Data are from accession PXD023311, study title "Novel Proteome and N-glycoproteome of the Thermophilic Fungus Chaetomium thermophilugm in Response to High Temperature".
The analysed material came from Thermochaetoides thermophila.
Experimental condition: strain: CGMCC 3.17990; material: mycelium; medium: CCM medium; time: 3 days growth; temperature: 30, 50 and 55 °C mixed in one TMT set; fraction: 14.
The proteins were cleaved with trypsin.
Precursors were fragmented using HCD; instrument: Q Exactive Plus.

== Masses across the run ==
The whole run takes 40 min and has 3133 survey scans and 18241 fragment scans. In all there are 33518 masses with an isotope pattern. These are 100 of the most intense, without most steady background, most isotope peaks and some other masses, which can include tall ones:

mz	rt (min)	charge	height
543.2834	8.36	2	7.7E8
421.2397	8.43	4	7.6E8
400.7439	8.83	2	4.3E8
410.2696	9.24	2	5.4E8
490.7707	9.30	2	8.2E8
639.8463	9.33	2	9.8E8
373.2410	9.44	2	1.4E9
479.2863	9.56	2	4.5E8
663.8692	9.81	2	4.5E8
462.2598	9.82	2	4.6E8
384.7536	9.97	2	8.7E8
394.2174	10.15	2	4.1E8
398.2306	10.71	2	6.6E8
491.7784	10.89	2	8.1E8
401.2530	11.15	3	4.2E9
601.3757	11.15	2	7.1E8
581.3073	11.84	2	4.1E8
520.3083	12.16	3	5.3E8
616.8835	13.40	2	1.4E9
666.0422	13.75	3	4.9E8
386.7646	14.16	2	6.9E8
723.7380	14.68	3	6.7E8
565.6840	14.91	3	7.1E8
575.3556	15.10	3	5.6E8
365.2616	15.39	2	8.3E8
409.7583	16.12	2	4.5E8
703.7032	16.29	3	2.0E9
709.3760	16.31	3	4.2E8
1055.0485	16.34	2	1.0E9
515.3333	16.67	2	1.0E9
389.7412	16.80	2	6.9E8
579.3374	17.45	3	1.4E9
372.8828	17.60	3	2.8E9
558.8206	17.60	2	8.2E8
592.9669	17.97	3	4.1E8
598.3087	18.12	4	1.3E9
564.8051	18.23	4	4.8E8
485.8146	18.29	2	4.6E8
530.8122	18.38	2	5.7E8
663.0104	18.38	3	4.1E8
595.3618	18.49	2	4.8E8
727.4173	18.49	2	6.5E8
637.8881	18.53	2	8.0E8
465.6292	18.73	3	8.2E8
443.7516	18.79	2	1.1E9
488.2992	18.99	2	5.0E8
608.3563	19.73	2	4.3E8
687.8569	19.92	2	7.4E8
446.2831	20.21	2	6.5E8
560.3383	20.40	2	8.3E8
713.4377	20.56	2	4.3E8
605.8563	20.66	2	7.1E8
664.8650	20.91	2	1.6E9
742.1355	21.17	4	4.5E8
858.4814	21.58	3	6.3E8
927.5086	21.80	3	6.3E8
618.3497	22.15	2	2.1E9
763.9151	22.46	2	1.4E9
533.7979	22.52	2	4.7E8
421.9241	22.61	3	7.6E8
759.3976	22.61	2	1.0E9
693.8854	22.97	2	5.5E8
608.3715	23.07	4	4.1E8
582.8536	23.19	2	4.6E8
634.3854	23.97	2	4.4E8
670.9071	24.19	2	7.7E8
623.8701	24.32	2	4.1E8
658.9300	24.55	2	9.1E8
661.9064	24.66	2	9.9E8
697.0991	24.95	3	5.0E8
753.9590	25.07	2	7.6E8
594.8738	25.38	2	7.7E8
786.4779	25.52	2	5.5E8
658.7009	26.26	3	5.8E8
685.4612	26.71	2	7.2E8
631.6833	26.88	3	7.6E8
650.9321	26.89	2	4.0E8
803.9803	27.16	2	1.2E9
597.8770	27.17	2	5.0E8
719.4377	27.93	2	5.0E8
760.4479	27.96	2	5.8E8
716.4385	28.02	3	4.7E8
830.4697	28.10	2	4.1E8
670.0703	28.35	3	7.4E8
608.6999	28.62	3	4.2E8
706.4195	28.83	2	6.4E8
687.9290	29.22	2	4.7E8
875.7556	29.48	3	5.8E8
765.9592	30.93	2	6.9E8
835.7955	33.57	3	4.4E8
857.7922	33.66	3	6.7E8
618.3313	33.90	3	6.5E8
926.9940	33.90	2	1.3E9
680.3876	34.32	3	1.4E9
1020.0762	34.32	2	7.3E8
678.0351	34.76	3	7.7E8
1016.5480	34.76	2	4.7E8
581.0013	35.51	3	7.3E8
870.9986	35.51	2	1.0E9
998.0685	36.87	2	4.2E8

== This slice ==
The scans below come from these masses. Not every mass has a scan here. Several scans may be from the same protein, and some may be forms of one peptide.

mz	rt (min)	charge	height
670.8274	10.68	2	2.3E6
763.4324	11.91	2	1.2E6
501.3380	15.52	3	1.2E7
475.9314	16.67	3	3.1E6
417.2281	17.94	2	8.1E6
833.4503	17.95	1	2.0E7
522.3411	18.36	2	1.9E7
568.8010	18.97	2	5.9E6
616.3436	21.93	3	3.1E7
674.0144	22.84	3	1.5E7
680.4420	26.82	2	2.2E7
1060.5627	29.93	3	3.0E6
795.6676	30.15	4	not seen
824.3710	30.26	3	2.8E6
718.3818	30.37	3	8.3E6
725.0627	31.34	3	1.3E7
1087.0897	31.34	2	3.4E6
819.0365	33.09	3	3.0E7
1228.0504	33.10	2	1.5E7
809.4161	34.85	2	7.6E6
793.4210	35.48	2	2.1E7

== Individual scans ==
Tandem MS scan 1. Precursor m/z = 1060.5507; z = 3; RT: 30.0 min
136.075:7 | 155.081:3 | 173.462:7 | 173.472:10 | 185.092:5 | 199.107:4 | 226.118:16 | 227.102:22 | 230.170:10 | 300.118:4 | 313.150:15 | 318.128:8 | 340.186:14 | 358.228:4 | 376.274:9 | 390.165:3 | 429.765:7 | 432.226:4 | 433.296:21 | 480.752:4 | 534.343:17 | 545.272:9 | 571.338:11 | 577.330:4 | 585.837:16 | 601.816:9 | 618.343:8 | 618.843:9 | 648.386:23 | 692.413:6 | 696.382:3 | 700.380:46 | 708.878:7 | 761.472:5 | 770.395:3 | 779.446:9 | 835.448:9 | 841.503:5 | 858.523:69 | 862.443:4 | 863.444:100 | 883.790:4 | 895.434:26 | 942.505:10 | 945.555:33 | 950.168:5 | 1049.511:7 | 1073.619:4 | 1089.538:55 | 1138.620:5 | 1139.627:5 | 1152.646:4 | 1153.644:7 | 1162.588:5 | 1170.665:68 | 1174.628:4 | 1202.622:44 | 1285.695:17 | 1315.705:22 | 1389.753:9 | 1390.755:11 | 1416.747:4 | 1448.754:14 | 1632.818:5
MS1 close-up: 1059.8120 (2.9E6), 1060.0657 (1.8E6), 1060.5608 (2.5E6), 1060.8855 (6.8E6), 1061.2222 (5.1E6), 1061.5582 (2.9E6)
Assigned peaks: y1 376.274; y2 433.296; y3 534.343; y4 648.386; y5 761.472; y6 858.523; y6^2 429.765; y7 945.555; y8 1073.619; y9 1170.665; y9^2 585.837; y10 1285.695; y11 1448.754; b1 358.228; b4 571.338; b5 700.380; b6 863.444; b8 1089.538; b9 1202.622; b10 1315.705; b11 1416.747; b13 1632.818; y6-17 841.503; y9-18 1152.646; y9-17 1153.644; a6 835.448; a9 1174.628; internal SP 185.092; internal PE-28 199.107; internal PQ 226.118; internal PE 227.102; internal TTD-18 300.118; internal PQS 313.150; internal TTD 318.128; internal PEL 340.186; internal EYP 390.165; Y immonium 136.075; whole tag 230.170
Match: [+229.1629]-QGGVEYPELITTDVYDPQSPLNTGK[+229.1629]
Confidence: 99%
Protein: D-xylose 1-dehydrogenase (NADP(+), D-xylono-1,5-lactone-forming) (CTHT_0008410, G0S017, Chaetomium thermophilum)

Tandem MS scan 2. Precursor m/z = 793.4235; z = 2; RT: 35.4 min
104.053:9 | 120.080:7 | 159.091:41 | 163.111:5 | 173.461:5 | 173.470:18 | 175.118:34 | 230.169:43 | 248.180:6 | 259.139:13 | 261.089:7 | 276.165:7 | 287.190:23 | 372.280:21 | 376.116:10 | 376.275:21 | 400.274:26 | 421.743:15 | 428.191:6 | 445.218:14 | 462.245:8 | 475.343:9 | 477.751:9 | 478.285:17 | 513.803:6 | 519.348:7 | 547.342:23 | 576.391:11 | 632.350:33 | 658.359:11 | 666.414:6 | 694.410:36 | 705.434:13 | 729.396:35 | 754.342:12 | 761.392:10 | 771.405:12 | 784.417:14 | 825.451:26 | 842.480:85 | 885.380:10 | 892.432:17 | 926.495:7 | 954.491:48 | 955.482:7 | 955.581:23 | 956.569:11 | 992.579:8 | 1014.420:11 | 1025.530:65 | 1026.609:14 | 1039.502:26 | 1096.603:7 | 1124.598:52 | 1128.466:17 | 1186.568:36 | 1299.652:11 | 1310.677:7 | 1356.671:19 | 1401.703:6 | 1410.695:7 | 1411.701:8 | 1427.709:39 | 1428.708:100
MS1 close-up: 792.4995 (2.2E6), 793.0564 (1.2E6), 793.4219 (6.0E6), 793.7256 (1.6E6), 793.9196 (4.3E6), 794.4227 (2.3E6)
Assigned peaks: y1 175.118; y2 276.165; y3 462.245; y5 632.350; y6 761.392; y7 892.432; y8 1039.502; y9 1186.568; y10 1299.652; b1 287.190; b2 400.274; b3 547.342; b4 694.410; b5 825.451; b6 954.491; b7 1025.530; b8 1124.598; b9 1310.677; y2-17 259.139; y3-17 445.218; a2 372.280; a3 519.348; a4 666.414; a6 926.495; a8 1096.603; precursor-18^2 784.417; internal ME 261.089; M immonium 104.053; F immonium 120.080; W immonium 159.091; whole tag 230.169
Match: [+229.1629]-GLFFMEAVWTR
Confidence: 99%
Protein: D-xylose 1-dehydrogenase (NADP(+), D-xylono-1,5-lactone-forming) (CTHT_0008410, G0S017, Chaetomium thermophilum)

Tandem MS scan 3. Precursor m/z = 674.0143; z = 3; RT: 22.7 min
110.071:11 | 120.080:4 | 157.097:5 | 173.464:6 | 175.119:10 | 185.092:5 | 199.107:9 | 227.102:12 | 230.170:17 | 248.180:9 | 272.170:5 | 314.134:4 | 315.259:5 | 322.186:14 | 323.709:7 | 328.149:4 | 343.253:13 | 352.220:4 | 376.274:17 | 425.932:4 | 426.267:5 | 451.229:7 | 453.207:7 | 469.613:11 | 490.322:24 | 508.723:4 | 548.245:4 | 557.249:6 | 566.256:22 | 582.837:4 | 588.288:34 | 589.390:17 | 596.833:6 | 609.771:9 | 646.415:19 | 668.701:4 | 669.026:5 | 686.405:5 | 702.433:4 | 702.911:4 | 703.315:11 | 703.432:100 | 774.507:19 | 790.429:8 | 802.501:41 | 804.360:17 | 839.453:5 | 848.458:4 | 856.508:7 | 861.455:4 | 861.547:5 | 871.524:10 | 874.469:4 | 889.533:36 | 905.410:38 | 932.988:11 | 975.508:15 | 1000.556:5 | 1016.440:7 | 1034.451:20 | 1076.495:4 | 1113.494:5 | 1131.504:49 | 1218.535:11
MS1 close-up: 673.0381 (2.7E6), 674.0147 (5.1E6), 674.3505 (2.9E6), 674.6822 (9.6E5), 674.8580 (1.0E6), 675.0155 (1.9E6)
Assigned peaks: y1 175.119; y2 322.186; y3 451.229; y4 588.288; y5 703.315; y6 804.360; y7 905.410; y7^2 453.207; y8 1034.451; y9 1131.504; y9^2 566.256; y10 1218.535; y10^2 609.771; b1 343.253; b2 490.322; b3 589.390; b4 646.415; b5 703.432; b6 802.501; b7 889.533; y8-18 1016.440; y8-18^2 508.723; y9-18 1113.494; y9-18^2 557.249; b7-18 871.524; a1 315.259; a6 774.507; internal VG 157.097; internal SP 185.092; internal PE-28 199.107; internal PE 227.102; internal SPE 314.134; internal PET 328.149; H immonium 110.071; F immonium 120.080; whole tag 230.170
Match: [+229.1629]-IFVGGVSPETTDHEFR
Confidence: 99%
Protein: RRM domain-containing protein (CTHT_0062490, G0SE55, Chaetomium thermophilum)

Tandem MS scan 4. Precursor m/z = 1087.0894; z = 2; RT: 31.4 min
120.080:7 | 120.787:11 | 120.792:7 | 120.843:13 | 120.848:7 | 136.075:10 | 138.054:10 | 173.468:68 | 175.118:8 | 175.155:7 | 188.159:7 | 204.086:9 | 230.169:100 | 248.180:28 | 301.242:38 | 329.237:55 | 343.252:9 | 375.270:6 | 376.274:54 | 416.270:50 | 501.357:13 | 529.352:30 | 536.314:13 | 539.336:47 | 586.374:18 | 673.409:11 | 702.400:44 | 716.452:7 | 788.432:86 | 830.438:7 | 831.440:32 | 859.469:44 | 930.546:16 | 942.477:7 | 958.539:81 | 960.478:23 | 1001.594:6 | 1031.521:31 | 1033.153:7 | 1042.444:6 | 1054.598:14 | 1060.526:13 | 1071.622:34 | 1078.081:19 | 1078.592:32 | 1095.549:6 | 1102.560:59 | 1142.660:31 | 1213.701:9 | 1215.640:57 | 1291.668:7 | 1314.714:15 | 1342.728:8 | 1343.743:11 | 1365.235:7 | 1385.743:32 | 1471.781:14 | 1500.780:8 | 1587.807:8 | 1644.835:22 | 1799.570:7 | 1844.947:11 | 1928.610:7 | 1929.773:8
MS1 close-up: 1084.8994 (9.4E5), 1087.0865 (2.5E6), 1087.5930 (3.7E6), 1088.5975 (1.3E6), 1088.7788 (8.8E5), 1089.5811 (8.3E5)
Assigned peaks: y1 376.274; y2 539.336; y3 702.400; y4 831.440; y5 960.478; y6 1031.521; y7 1102.560; y8 1215.640; y9 1314.714; y10 1385.743; y11 1500.780; y12 1587.807; y13 1644.835; y15 1844.947; b1 329.237; b2 416.270; b3 529.352; b4 586.374; b5 673.409; b6 788.432; b7 859.469; b8 958.539; b9 1071.622; b10 1142.660; b11 1213.701; b12 1342.728; b13 1471.781; y5-18 942.477; a1 301.242; a3 501.357; a8 930.546; precursor-18^2 1078.081; precursor-17^2 1078.592; Y immonium 136.075; whole tag 230.169
Match: [+229.1629]-VSIGSDAVIAAEEYYK[+229.1629]
Confidence: 99%
Protein: Imidazole glycerol phosphate synthase hisHF (CTHT_0040360, G0S9Y8, Chaetomium thermophilum)

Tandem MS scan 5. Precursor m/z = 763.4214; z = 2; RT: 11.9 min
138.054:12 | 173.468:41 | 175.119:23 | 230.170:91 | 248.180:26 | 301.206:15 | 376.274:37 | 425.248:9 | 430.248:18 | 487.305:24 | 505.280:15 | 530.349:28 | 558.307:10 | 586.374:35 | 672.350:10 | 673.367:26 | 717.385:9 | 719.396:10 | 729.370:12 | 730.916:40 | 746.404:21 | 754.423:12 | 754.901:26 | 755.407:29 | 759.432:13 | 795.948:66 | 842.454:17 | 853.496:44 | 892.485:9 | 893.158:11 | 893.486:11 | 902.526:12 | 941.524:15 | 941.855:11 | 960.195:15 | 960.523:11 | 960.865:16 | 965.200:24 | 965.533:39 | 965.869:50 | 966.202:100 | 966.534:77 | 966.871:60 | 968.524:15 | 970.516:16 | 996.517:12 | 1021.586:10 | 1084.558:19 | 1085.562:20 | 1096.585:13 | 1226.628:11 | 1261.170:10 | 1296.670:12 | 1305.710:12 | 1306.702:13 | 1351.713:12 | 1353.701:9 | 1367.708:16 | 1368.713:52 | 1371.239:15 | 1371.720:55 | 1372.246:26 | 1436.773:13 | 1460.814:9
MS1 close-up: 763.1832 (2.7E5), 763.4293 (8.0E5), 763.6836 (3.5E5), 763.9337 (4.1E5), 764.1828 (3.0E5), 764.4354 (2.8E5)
Assigned peaks: y1 175.119; y9 968.524; y10 1096.585; b1 301.206; b2 430.248; b3 558.307; b4 672.350; b5 729.370; b6 842.454; b7 970.516; b8 1084.558; b11 1351.713; y4-17 425.248; precursor-17^2 754.901; whole tag 230.170; precursor-17^2 13C 755.407; b8 13C 1085.562
Match: [+229.1629]-AEQNGLQNPAVR
Confidence: 90%
Protein: Myb-like domain-containing protein (CTHT_0006120, G0RYB7, Chaetomium thermophilum)
Likely also present: [+229.1629]-STSPAPPEPGK[+229.1629]/2 at m/z 763.44, with y1 376.274; b3 505.280; y3 530.349; b5 673.367; y6 853.496; b8 996.517; y8 1021.586

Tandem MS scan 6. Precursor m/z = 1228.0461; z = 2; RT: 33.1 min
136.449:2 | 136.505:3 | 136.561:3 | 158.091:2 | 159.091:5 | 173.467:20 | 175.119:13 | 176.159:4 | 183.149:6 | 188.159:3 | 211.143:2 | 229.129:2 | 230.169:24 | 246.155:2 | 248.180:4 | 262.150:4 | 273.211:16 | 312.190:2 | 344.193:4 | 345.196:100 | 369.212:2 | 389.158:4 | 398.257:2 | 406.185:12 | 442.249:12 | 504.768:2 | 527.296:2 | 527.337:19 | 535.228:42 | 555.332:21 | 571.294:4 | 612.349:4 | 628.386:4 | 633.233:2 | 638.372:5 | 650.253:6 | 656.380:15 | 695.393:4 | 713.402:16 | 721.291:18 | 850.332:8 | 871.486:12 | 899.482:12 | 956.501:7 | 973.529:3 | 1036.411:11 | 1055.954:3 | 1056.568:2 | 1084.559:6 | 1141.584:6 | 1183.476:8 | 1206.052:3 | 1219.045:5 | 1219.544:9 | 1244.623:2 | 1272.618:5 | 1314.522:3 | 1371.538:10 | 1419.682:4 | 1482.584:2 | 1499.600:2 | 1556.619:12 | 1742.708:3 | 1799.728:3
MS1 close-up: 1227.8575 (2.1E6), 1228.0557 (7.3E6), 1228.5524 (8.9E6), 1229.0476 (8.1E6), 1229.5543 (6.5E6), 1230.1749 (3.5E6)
Assigned peaks: y1 175.119; y2 246.155; y3 406.185; y4 535.228; y5 650.253; y6 721.291; y7 850.332; y8 1036.411; y9 1183.476; y10 1314.522; y11 1371.538; y12 1499.600; y13 1556.619; y14 1742.708; y15 1799.728; y18^2 1055.954; b1 345.196; b2 442.249; b3 555.332; b4 656.380; b5 713.402; b6 899.482; b7 956.501; b8 1084.559; b9 1141.584; b10 1272.618; b11 1419.682; y1-17 158.091; y2-17 229.129; y3-17 389.158; y5-17 633.233; y12-17 1482.584; b4-18 638.372; b5-18 695.393; a3 527.337; a4 628.386; a6 871.486; a8 1056.568; a10 1244.623; precursor-18^2 1219.045; precursor-17^2 1219.544; internal PI-28 183.149; internal PI 211.143; internal PIT 312.190; internal PITG 369.212; W immonium 159.091; whole tag 230.169
Match: [+229.1629]-DPITGWGQGMFWEADEC[+57.0215]AR
Confidence: 99%
Protein: D-xylose 1-dehydrogenase (NADP(+), D-xylono-1,5-lactone-forming) (CTHT_0008410, G0S017, Chaetomium thermophilum)

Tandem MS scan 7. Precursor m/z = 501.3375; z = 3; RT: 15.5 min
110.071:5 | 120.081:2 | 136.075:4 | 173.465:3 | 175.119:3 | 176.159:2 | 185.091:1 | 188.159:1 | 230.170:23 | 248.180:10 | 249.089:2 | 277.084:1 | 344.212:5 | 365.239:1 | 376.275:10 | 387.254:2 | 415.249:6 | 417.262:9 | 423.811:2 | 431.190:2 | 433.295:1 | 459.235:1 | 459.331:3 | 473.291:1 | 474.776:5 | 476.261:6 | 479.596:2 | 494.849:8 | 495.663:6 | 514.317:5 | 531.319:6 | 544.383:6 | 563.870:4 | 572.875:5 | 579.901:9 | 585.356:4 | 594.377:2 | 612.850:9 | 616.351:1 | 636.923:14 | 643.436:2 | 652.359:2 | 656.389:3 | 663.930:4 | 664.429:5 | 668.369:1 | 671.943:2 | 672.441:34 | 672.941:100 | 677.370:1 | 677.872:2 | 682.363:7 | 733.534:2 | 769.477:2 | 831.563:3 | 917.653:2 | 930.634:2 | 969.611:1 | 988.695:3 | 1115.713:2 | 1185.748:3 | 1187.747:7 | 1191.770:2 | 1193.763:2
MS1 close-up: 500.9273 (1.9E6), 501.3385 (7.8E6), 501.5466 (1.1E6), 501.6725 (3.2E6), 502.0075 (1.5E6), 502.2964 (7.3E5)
Assigned peaks: y1 376.275; y2 733.534; y3^2 423.811; y4 917.653; y4^2 459.331; y5 988.695; y5^2 494.849; y6^2 544.383; y7^2 579.901; b1 344.212; b2 415.249; b3 514.317; b4 585.356; b5 656.389; b6 769.477; b7^2 563.870; a2 387.254; precursor-17^3 495.663; whole tag 230.170
Match: [+229.1629]-NAVAALK[+229.1629]K[+229.1629]
Confidence: 99%
Protein: ATP phosphoribosyltransferase (CTHT_0031930, G0S4W7, Chaetomium thermophilum)

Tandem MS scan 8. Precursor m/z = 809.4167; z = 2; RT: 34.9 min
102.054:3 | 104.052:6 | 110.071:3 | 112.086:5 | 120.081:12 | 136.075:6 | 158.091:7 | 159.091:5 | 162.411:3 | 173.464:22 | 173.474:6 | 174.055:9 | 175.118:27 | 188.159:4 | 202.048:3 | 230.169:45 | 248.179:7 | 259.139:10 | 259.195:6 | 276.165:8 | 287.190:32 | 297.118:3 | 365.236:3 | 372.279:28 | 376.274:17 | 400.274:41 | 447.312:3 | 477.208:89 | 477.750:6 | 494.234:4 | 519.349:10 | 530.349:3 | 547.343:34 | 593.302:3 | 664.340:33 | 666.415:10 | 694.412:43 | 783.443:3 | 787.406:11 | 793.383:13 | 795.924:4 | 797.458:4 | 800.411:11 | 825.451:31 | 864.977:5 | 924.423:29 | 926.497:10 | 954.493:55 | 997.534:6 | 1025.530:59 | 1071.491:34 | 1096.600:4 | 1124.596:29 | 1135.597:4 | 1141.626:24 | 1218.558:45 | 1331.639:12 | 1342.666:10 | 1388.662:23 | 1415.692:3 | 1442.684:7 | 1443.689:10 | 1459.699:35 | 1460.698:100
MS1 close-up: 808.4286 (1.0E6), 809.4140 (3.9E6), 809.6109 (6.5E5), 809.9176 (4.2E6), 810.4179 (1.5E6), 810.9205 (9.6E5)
Relative to scan 2, this peptide measures about 31.99 Da heavier. The peaks in common include scan 2's b3, b4, b5, b6, b7, b8, y1 and y2. Moved by the same mass: that scan's b9 to 1342.666, y3 to 494.234, y5 to 664.340, y6 to 793.383, y7 to 924.423.
Assigned peaks: y1 175.118; y2 276.165; y3 494.234; y4 593.302; y5 664.340; y6 793.383; y7 924.423; y8 1071.491; y9 1218.558; y10 1331.639; b1 287.190; b2 400.274; b3 547.343; b4 694.412; b5 825.451; b6 954.493; b7 1025.530; b8 1124.596; b9 1342.666; y1-17 158.091; y2-17 259.139; y3-17 477.208; a1 259.195; a2 372.279; a3 519.349; a4 666.415; a5 797.458; a6 926.497; a7 997.534; a8 1096.600; precursor-18^2 800.411; E immonium 102.054; M immonium 104.052; R-17 immonium 112.086; F immonium 120.081; W immonium 159.091; whole tag 230.169
Match: [+229.1629]-GLFFMEAVW[+31.9898]TR
Confidence: 90%
Protein: D-xylose 1-dehydrogenase (NADP(+), D-xylono-1,5-lactone-forming) (CTHT_0008410, G0S017, Chaetomium thermophilum)

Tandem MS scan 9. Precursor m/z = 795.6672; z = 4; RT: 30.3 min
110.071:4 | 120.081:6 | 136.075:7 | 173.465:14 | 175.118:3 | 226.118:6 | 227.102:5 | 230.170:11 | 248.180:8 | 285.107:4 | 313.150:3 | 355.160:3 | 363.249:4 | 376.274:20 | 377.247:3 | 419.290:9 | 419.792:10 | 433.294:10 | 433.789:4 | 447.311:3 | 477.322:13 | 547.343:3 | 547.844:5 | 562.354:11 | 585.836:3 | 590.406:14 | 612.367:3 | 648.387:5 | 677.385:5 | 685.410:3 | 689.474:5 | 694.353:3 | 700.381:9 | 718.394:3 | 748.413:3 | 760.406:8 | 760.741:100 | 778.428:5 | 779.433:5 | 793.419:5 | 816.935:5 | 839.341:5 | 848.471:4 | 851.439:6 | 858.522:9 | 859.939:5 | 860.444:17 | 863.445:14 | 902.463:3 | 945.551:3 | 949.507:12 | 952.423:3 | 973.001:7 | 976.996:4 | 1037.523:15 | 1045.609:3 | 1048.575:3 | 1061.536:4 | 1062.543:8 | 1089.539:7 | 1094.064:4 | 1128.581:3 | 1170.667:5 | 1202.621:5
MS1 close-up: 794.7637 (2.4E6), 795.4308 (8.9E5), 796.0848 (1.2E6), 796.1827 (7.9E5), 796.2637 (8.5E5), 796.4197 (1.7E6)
Same neutral mass as scan 1, at another charge and at about the same time. Recurring here: that scan's b9, y1, y2, y4, y6, y7, y9 and y9^2.
Assigned peaks: y1 376.274; y2 433.294; y4 648.387; y6 858.522; y7 945.551; y9 1170.667; y9^2 585.836; b5 700.381; b6 863.445; b8 1089.539; b9 1202.621; Y immonium 136.075; whole tag 230.170
Match: [+229.1629]-QGGVEYPELITTDVYDPQSPLNTGK[+229.1629]
Confidence: 90%
Protein: D-xylose 1-dehydrogenase (NADP(+), D-xylono-1,5-lactone-forming) (CTHT_0008410, G0S017, Chaetomium thermophilum)

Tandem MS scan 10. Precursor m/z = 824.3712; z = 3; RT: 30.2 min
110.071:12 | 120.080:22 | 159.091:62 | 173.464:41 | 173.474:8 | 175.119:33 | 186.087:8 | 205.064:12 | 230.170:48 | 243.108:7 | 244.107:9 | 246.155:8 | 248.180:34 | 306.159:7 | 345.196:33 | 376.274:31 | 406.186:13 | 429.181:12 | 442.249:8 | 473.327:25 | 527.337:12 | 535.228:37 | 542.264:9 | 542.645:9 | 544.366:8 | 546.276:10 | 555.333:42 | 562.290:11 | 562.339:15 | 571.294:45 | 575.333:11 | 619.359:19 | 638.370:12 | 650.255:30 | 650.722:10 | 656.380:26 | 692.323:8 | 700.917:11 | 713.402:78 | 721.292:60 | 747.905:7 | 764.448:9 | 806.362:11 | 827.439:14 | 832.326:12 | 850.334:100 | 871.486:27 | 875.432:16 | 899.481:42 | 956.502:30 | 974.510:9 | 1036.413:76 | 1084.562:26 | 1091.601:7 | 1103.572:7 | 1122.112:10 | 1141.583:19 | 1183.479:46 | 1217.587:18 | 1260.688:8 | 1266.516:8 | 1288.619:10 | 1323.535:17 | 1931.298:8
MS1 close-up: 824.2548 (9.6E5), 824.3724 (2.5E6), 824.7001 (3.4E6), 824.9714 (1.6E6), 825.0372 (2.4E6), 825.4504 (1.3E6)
Relative to scan 6, the neutral mass is about 16.01 Da heavier. Recurring here: scan 6's y2, y3, y4, y5, y6, y7, y8 and y9. Moved by the same mass: that scan's b10 to 1288.619.
Assigned peaks: y1 175.119; y2 246.155; y3 406.186; y4 535.228; y5 650.255; y6 721.292; y7 850.334; y8 1036.413; y9 1183.479; b1 345.196; b2 442.249; b3 555.333; b4 656.380; b5 713.402; b6 899.481; b7 956.502; b8 1084.562; b9 1141.583; b10 1288.619; y7-18 832.326; y10-64 1266.516; y11-64 1323.535; b4-18 638.370; a3 527.337; a6 871.486; internal GQ 186.087; internal GM[+15.9949] 205.064; internal GQG 243.108; internal GW 244.107; F immonium 120.080; W immonium 159.091; whole tag 230.170
Match: [+229.1629]-DPITGWGQGM[+15.9949]FWEADEC[+57.0215]AR
Confidence: 99%
Protein: D-xylose 1-dehydrogenase (NADP(+), D-xylono-1,5-lactone-forming) (CTHT_0008410, G0S017, Chaetomium thermophilum)

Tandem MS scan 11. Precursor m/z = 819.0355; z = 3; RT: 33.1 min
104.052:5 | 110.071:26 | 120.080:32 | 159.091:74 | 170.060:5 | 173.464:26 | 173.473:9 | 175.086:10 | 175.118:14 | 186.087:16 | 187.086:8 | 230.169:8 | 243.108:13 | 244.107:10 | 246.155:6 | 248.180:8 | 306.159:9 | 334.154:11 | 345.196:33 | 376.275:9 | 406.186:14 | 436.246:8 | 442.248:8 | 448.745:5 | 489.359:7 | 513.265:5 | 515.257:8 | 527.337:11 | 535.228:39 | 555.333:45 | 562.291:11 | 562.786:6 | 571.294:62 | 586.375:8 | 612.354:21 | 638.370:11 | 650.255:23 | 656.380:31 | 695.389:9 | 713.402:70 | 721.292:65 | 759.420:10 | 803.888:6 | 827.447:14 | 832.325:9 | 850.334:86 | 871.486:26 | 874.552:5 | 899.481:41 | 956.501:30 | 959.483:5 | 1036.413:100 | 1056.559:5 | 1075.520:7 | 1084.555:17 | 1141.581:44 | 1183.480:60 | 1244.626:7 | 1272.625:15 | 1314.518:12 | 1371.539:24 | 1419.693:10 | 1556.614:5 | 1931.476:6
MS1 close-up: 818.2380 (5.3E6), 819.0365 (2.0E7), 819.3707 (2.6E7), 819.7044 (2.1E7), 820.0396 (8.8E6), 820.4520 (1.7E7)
Same neutral mass as scan 6, in a different charge state and at about the same time. The peaks in common include scan 6's y5, y6, y7, y8, y9, y10, y11 and y13.
Assigned peaks: y1 175.118; y2 246.155; y3 406.186; y4 535.228; y5 650.255; y6 721.292; y7 850.334; y8 1036.413; y9 1183.480; y10 1314.518; y11 1371.539; y13 1556.614; b1 345.196; b2 442.248; b3 555.333; b4 656.380; b5 713.402; b6 899.481; b7 956.501; b8 1084.555; b9 1141.581; b10 1272.625; b11 1419.693; y7-18 832.325; b4-18 638.370; b5-18 695.389; a3 527.337; a6 871.486; a8 1056.559; a10 1244.626; internal GQ 186.087; internal GQG 243.108; internal GW 244.107; internal FW-28 306.159; internal FW 334.154; M immonium 104.052; F immonium 120.080; W immonium 159.091; whole tag 230.169
Match: [+229.1629]-DPITGWGQGMFWEADEC[+57.0215]AR
Confidence: 99%
Protein: D-xylose 1-dehydrogenase (NADP(+), D-xylono-1,5-lactone-forming) (CTHT_0008410, G0S017, Chaetomium thermophilum)

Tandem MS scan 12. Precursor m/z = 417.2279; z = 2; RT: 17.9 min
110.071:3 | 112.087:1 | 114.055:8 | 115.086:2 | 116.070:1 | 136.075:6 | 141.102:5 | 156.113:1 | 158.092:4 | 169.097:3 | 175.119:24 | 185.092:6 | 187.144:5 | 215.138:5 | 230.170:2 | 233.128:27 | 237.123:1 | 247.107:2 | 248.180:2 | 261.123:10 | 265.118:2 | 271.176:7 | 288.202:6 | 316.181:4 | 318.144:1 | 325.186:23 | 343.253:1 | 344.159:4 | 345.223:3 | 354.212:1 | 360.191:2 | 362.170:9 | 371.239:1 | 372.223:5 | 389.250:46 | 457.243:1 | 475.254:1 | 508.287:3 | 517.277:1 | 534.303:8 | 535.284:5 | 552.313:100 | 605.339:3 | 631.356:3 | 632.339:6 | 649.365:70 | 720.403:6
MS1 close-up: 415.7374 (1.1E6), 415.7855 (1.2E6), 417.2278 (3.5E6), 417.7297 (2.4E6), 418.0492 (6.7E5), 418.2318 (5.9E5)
Assigned peaks: y1 175.119; y2 288.202; y3 389.250; y4 552.313; y5 649.365; y5^2 325.186; y6 720.403; b1 114.055; b2 185.092; y1-17 158.092; y2-17 271.176; y3-18 371.239; y3-17 372.223; y4-18 534.303; y4-17 535.284; y5-18 631.356; y5-17 632.339; y5-18^2 316.181; internal AP-28 141.102; internal AP 169.097; internal TL-28 187.144; internal TL 215.138; internal PY-28 233.128; internal YT-28 237.123; internal YT-18 247.107; internal PY 261.123; internal YT 265.118; internal PYT-18 344.159; internal PYT 362.170; internal PYTL 475.254; R-17 immonium 112.087; Y immonium 136.075
Match: [+42.0106]-AAPYTLR
Confidence: 99%
Protein: D-xylose 1-dehydrogenase (NADP(+), D-xylono-1,5-lactone-forming) (CTHT_0008410, G0S017, Chaetomium thermophilum)

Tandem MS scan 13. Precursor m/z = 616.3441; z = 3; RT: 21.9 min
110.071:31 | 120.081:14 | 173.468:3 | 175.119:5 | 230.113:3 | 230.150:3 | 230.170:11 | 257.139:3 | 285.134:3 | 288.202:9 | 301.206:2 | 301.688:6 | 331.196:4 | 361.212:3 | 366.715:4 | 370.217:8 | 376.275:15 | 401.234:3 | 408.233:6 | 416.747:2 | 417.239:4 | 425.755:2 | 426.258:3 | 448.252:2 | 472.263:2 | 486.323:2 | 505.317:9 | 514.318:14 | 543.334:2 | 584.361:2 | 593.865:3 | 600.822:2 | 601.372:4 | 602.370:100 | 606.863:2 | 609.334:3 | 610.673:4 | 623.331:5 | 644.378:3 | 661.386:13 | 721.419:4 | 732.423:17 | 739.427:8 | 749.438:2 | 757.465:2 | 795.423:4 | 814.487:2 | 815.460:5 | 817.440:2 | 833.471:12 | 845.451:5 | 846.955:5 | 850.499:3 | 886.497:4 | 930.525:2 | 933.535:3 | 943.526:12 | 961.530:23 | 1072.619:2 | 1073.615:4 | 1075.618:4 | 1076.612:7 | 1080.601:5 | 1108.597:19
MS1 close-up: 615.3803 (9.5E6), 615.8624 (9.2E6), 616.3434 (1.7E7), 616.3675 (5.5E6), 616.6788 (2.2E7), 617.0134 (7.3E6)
Assigned peaks: y1 376.275; y2 505.317; y3 602.370; y3^2 301.688; y4 739.427; y4^2 370.217; y5 886.497; b2 401.234; b3 514.318; b4 661.386; b5 732.423; b6 833.471; b7 961.530; b8 1108.597; b9^2 623.331; y3-18 584.361; y4-18 721.419; y4-18^2 361.212; b6-18 815.460; b7-18 943.526; a3 486.323; a7 933.535; a8 1080.601; precursor-17^3 610.673; internal TQ 230.113; internal FH-28 257.139; internal FH 285.134; H immonium 110.071; F immonium 120.081; whole tag 230.170
Match: [+229.1629]-GNIFATQFHPEK[+229.1629]
Confidence: 99%
Protein: Imidazole glycerol phosphate synthase hisHF (CTHT_0040360, G0S9Y8, Chaetomium thermophilum)

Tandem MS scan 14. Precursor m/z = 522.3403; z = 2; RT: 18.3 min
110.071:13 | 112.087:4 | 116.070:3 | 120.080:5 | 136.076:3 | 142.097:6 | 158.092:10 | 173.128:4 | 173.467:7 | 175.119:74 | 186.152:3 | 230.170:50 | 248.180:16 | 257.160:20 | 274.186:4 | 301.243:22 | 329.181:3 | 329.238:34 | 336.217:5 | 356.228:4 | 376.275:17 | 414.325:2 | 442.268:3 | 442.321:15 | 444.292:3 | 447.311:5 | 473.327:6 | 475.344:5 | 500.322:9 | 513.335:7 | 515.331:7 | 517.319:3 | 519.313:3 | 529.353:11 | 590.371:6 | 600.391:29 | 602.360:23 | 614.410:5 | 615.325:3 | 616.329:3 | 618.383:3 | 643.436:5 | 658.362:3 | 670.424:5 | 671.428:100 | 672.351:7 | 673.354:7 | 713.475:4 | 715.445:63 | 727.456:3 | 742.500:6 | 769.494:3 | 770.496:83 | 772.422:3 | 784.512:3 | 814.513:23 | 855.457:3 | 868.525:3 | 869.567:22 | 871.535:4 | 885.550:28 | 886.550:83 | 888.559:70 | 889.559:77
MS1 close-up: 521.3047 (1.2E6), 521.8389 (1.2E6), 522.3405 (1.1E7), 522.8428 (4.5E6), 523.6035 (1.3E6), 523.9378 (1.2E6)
Assigned peaks: y1 175.119; y2 274.186; y4 444.292; y5 515.331; y6 602.360; y7 715.445; b1 329.238; b2 442.321; b3 529.353; b4 600.391; b5 671.428; b6 770.496; b7 869.567; y1-17 158.092; y2-17 257.160; y3-17 356.228; a1 301.243; a2 414.325; a5 643.436; a6 742.500; precursor-18^2 513.335; internal SAAV 329.181; R-17 immonium 112.087; whole tag 230.170
Match: [+229.1629]-VLSAAVVR
Confidence: 99%
Protein: HIT domain-containing protein (CTHT_0035910, G0S726, Chaetomium thermophilum)

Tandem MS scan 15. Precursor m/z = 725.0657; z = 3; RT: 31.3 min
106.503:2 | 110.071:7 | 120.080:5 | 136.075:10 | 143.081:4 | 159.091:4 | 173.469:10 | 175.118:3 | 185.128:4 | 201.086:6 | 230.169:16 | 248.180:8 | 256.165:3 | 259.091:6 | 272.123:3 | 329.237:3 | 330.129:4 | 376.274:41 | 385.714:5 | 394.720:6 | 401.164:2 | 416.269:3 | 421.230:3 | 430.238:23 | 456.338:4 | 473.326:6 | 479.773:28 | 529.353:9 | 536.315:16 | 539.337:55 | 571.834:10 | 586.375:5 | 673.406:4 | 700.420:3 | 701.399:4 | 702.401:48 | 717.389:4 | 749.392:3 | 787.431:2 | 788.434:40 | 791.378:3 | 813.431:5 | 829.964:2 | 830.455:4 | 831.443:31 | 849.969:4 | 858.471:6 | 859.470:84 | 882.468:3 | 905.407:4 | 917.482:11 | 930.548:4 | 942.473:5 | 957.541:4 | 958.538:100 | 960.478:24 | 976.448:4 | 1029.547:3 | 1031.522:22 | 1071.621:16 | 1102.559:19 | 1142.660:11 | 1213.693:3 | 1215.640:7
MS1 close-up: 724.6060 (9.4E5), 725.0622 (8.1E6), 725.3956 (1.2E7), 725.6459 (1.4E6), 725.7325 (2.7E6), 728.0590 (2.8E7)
Same neutral mass as scan 4, at another charge and at about the same time. Recurring here: that scan's y1, y2, y3, y4, y5, y6, y7 and y8.
Assigned peaks: y1 376.274; y2 539.337; y3 702.401; y4 831.443; y5 960.478; y6 1031.522; y7 1102.559; y8 1215.640; b1 329.237; b2 416.269; b3 529.353; b4 586.375; b5 673.406; b6 788.434; b7 859.470; b8 958.538; b9 1071.621; b10 1142.660; b11 1213.693; y4-18 813.431; y5-18 942.473; a8 930.548; internal AA 143.081; internal IA 185.128; internal AE 201.086; internal IAA 256.165; internal EE 259.091; internal AAE 272.123; internal AEE 330.129; internal AAEE 401.164; Y immonium 136.075; whole tag 230.169
Match: [+229.1629]-VSIGSDAVIAAEEYYK[+229.1629]
Confidence: 99%
Protein: Imidazole glycerol phosphate synthase hisHF (CTHT_0040360, G0S9Y8, Chaetomium thermophilum)

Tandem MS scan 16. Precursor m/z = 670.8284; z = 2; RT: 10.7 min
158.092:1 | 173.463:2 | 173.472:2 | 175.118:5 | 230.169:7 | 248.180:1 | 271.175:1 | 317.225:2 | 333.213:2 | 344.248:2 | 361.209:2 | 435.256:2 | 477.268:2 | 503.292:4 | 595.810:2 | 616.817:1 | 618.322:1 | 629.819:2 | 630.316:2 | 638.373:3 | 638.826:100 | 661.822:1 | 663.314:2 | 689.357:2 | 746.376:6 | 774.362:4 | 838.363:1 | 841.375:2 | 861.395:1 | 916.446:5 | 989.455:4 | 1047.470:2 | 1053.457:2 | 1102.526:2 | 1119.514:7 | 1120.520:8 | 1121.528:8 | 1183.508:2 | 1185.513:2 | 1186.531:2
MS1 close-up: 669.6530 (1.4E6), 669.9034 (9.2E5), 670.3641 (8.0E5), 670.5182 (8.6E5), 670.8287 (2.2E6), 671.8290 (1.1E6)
Assigned peaks: y1 175.118; y4 503.292; y6 689.357; b1 361.209; b6 838.363; b8 1053.457; y1-17 158.092; y2-17 271.175; y9-64 916.446; b6-64 774.362; b7-64 861.395; b8-64 989.455; a1 333.213; a3 477.268; precursor-64^2 638.826; precursor-18^2 661.822; whole tag 230.169
Match: [+229.1629]-MGSM[+15.9949]GESQIR
Confidence: 85%
Alternative assignments: [+229.1629]-M[+15.9949]GSMGESQIR (5%)
Positional isomers that this scan does not fully resolve.
Protein: Deacetylase-like protein (CTHT_0019820, G0S364, Chaetomium thermophilum)

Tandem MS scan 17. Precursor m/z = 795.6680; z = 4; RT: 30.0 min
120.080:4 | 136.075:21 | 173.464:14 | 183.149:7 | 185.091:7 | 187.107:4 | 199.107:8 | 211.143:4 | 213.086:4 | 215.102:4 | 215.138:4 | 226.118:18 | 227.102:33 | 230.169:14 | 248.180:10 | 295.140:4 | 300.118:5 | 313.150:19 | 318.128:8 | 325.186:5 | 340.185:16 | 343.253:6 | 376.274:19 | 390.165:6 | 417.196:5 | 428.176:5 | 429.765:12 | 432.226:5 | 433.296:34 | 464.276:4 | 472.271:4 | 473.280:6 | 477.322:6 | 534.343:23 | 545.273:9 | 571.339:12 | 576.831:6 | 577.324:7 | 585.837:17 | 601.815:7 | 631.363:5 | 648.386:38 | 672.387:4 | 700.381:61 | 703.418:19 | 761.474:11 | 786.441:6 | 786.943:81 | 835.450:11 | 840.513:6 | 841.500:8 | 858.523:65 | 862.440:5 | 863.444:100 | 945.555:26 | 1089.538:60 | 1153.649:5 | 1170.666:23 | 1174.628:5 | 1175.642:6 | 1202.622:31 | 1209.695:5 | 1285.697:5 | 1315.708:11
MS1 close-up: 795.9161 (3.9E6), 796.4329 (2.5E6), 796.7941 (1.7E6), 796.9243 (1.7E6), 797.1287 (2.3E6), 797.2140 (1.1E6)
The same precursor as scan 9 and at about the same time. Shared peaks include that scan's b9, y1, y2, y4, y6, y7, y9 and y9^2.
Assigned peaks: y1 376.274; y2 433.296; y3 534.343; y4 648.386; y5 761.474; y6 858.523; y6^2 429.765; y7 945.555; y7^2 473.280; y9 1170.666; y9^2 585.837; y10 1285.697; b3 472.271; b4 571.339; b5 700.381; b6 863.444; b8 1089.538; b9 1202.622; b10 1315.708; y4-17 631.363; y6-18 840.513; y6-17 841.500; y7-18^2 464.276; y9-17 1153.649; y9-18^2 576.831; y9-17^2 577.324; a5 672.387; a6 835.450; a9 1174.628; internal PL-28 183.149; internal SP 185.091; internal DV-28 187.107; internal PE-28 199.107; internal PL 211.143; internal DP 213.086; internal DV 215.102; internal IT 215.138; internal PQ 226.118; internal PE 227.102; internal PQS-18 295.140; internal TTD-18 300.118; internal PQS 313.150; internal TTD 318.128; internal PLN 325.186; internal PEL 340.185; internal EYP 390.165; internal TTDV 417.196; internal DPQS 428.176; Y immonium 136.075; whole tag 230.169
Match: [+229.1629]-QGGVEYPELITTDVYDPQSPLNTGK[+229.1629]
Confidence: 99%
Protein: D-xylose 1-dehydrogenase (NADP(+), D-xylono-1,5-lactone-forming) (CTHT_0008410, G0S017, Chaetomium thermophilum)

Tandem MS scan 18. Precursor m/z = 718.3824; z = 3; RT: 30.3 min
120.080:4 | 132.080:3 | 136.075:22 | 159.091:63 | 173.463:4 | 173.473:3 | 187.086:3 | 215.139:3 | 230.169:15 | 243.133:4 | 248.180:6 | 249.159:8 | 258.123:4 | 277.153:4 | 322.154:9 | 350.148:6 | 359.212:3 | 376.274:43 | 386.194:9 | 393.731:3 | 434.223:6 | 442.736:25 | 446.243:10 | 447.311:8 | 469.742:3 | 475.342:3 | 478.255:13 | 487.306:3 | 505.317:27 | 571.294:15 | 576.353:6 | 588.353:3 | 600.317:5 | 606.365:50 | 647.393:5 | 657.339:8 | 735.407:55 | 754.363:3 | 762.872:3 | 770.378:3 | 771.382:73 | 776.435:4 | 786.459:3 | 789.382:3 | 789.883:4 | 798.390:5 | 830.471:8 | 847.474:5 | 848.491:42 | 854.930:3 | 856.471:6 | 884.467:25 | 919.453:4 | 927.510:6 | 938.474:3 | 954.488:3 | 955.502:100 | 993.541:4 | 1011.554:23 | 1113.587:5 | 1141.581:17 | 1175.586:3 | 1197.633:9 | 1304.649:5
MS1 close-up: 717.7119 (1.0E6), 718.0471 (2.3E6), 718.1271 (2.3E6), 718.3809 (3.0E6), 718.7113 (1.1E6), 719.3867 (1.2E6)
Assigned peaks: y1 376.274; y2 505.317; y3 606.365; y4 735.407; y5 848.491; y6 1011.554; y7 1197.633; b1 359.212; b2 446.243; b4 600.317; b5 657.339; b6 771.382; b7 884.467; b8 955.502; b9 1141.581; b10 1304.649; y2-18 487.306; y3-18 588.353; y6-18 993.541; b8-17 938.474; a7 856.471; a8 927.510; a9 1113.587; internal LE-28 215.139; internal LE 243.133; internal YL-28 249.159; internal AW 258.123; internal YL 277.153; internal WY-28 322.154; internal WY 350.148; Y immonium 136.075; W immonium 159.091; whole tag 230.169
Match: [+229.1629]-ESPGGNLAWYLETEK[+229.1629] via the M+1 peak
Confidence: 99%
Protein: Monooxygenase-like protein (CTHT_0060950, G0SF64, Chaetomium thermophilum)

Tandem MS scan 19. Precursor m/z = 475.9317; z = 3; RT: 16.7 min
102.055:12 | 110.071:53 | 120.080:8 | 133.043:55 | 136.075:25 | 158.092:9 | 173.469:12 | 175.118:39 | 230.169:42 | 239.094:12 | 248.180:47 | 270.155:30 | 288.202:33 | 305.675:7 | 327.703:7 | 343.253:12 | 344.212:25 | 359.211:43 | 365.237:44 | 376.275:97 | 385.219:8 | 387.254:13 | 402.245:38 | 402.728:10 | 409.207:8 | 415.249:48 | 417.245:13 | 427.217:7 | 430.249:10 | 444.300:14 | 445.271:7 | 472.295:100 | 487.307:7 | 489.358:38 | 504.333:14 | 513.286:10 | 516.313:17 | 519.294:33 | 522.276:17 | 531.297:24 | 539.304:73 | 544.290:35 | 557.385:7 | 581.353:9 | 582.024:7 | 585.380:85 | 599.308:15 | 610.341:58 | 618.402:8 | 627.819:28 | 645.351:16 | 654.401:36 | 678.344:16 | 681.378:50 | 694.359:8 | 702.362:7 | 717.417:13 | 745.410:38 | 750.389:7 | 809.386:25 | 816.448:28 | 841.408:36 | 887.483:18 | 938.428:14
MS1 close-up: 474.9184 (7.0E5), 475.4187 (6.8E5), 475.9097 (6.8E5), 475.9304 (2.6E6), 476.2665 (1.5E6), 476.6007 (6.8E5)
Assigned peaks: y1 175.118; y2 288.202; y3 402.245; y4 539.304; y4^2 270.155; y5 610.341; y5^2 305.675; y6 681.378; y7 841.408; b1 359.211; b2 472.295; b3 585.380; b4 745.410; b5 816.448; b6 887.483; y1-17 158.092; y3-17 385.219; y4-17 522.276; a2 444.300; a3 557.385; a4 717.417; E immonium 102.055; H immonium 110.071; C(cam) immonium 133.043; whole tag 230.169
Match: [+229.1629]-EILC[+57.0215]AAHNLR
Confidence: 99%
Protein: RNA polymerase II holoenzyme cyclin-like subunit (CTHT_0036030, G0S738, Chaetomium thermophilum)

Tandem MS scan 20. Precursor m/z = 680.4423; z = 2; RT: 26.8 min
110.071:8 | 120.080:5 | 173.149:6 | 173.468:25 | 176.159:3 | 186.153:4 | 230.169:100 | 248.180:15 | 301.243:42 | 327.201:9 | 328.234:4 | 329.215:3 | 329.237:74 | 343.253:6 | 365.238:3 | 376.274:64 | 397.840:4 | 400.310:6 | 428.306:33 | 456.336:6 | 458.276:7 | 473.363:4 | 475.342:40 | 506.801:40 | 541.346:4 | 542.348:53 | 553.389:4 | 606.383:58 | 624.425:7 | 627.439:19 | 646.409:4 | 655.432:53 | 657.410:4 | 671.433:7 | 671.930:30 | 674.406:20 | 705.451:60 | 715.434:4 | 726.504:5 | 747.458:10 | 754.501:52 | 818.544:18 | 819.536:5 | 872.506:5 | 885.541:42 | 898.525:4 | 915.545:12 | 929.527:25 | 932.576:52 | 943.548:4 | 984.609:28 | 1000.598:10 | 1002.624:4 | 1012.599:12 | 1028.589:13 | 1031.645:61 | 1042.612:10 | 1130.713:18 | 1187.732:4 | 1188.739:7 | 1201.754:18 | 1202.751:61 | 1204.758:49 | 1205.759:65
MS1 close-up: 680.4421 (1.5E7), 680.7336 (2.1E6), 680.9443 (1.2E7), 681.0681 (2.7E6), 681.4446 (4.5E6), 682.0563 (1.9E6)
Assigned peaks: y1 376.274; y2 475.342; y3 606.383; y4 705.451; y6 932.576; y7 1031.645; b1 329.237; b2 428.306; b3 542.348; b4 655.432; b5 754.501; b6 885.541; b7 984.609; y6-17 915.545; y6-17^2 458.276; a1 301.243; a2 400.310; a4 627.439; a5 726.504; precursor-18^2 671.433; precursor-17^2 671.930; internal VNI 327.201; whole tag 230.169
Match: [+229.1629]-VVNIVMVK[+229.1629]
Confidence: 99%
Protein: RRM domain-containing protein (CTHT_0062490, G0SE55, Chaetomium thermophilum)

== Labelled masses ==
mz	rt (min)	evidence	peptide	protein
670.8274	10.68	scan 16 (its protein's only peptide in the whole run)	[+229.1629]-MGSM[+15.9949]GESQIR (site uncertain)	Deacetylase-like protein (G0S364) (rests on one peptide)
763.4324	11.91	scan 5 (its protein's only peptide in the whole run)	[+229.1629]-AEQNGLQNPAVR	Myb-like domain-containing protein (G0RYB7) (rests on one peptide)
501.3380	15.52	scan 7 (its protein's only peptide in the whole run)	[+229.1629]-NAVAALK[+229.1629]K[+229.1629]	ATP phosphoribosyltransferase (G0S4W7) (rests on one peptide)
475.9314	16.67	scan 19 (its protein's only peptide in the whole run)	[+229.1629]-EILC[+57.0215]AAHNLR	RNA polymerase II holoenzyme cyclin-like subunit (G0S738) (rests on one peptide)
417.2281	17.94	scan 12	[+42.0106]-AAPYTLR	D-xylose 1-dehydrogenase (NADP(+), D-xylono-1,5-lactone-forming) (G0S017)
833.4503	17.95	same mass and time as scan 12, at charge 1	[+42.0106]-AAPYTLR	D-xylose 1-dehydrogenase (NADP(+), D-xylono-1,5-lactone-forming) (G0S017)
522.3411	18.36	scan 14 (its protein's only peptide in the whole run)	[+229.1629]-VLSAAVVR	HIT domain-containing protein (G0S726) (rests on one peptide)
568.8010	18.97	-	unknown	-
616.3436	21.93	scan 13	[+229.1629]-GNIFATQFHPEK[+229.1629]	Imidazole glycerol phosphate synthase hisHF (G0S9Y8)
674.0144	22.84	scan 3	[+229.1629]-IFVGGVSPETTDHEFR	RRM domain-containing protein (G0SE55)
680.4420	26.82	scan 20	[+229.1629]-VVNIVMVK[+229.1629]	RRM domain-containing protein (G0SE55)
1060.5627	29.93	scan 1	[+229.1629]-QGGVEYPELITTDVYDPQSPLNTGK[+229.1629]	D-xylose 1-dehydrogenase (NADP(+), D-xylono-1,5-lactone-forming) (G0S017)
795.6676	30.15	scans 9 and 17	[+229.1629]-QGGVEYPELITTDVYDPQSPLNTGK[+229.1629]	D-xylose 1-dehydrogenase (NADP(+), D-xylono-1,5-lactone-forming) (G0S017)
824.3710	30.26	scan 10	[+229.1629]-DPITGWGQGM[+15.9949]FWEADEC[+57.0215]AR	D-xylose 1-dehydrogenase (NADP(+), D-xylono-1,5-lactone-forming) (G0S017)
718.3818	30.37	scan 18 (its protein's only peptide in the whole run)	[+229.1629]-ESPGGNLAWYLETEK[+229.1629] via the M+1 peak	Monooxygenase-like protein (G0SF64) (rests on one peptide)
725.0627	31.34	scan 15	[+229.1629]-VSIGSDAVIAAEEYYK[+229.1629]	Imidazole glycerol phosphate synthase hisHF (G0S9Y8)
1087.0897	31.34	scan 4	[+229.1629]-VSIGSDAVIAAEEYYK[+229.1629]	Imidazole glycerol phosphate synthase hisHF (G0S9Y8)
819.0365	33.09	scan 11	[+229.1629]-DPITGWGQGMFWEADEC[+57.0215]AR	D-xylose 1-dehydrogenase (NADP(+), D-xylono-1,5-lactone-forming) (G0S017)
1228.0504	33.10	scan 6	[+229.1629]-DPITGWGQGMFWEADEC[+57.0215]AR	D-xylose 1-dehydrogenase (NADP(+), D-xylono-1,5-lactone-forming) (G0S017)
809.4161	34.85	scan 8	[+229.1629]-GLFFMEAVW[+31.9898]TR	D-xylose 1-dehydrogenase (NADP(+), D-xylono-1,5-lactone-forming) (G0S017)
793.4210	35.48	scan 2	[+229.1629]-GLFFMEAVWTR	D-xylose 1-dehydrogenase (NADP(+), D-xylono-1,5-lactone-forming) (G0S017)

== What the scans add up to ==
- Scans 1, 2, 6, 8, 9, 10, 11, 12 and 17: 4 peptides of D-xylose 1-dehydrogenase (NADP(+), D-xylono-1,5-lactone-forming) (CTHT_0008410, G0S017, Chaetomium thermophilum). These scans cover residues 2-8, 131-141, 318-336 and 366-390 of its 391 residues.
- Scans 3 and 20: 2 peptides of RRM domain-containing protein (CTHT_0062490, G0SE55, Chaetomium thermophilum). These scans cover residues 278-285 and 311-326 of its 700 residues.
- Scans 4, 13 and 15: 2 peptides of Imidazole glycerol phosphate synthase hisHF (CTHT_0040360, G0S9Y8, Chaetomium thermophilum). These scans cover residues 181-192 and 359-374 of its 552 residues.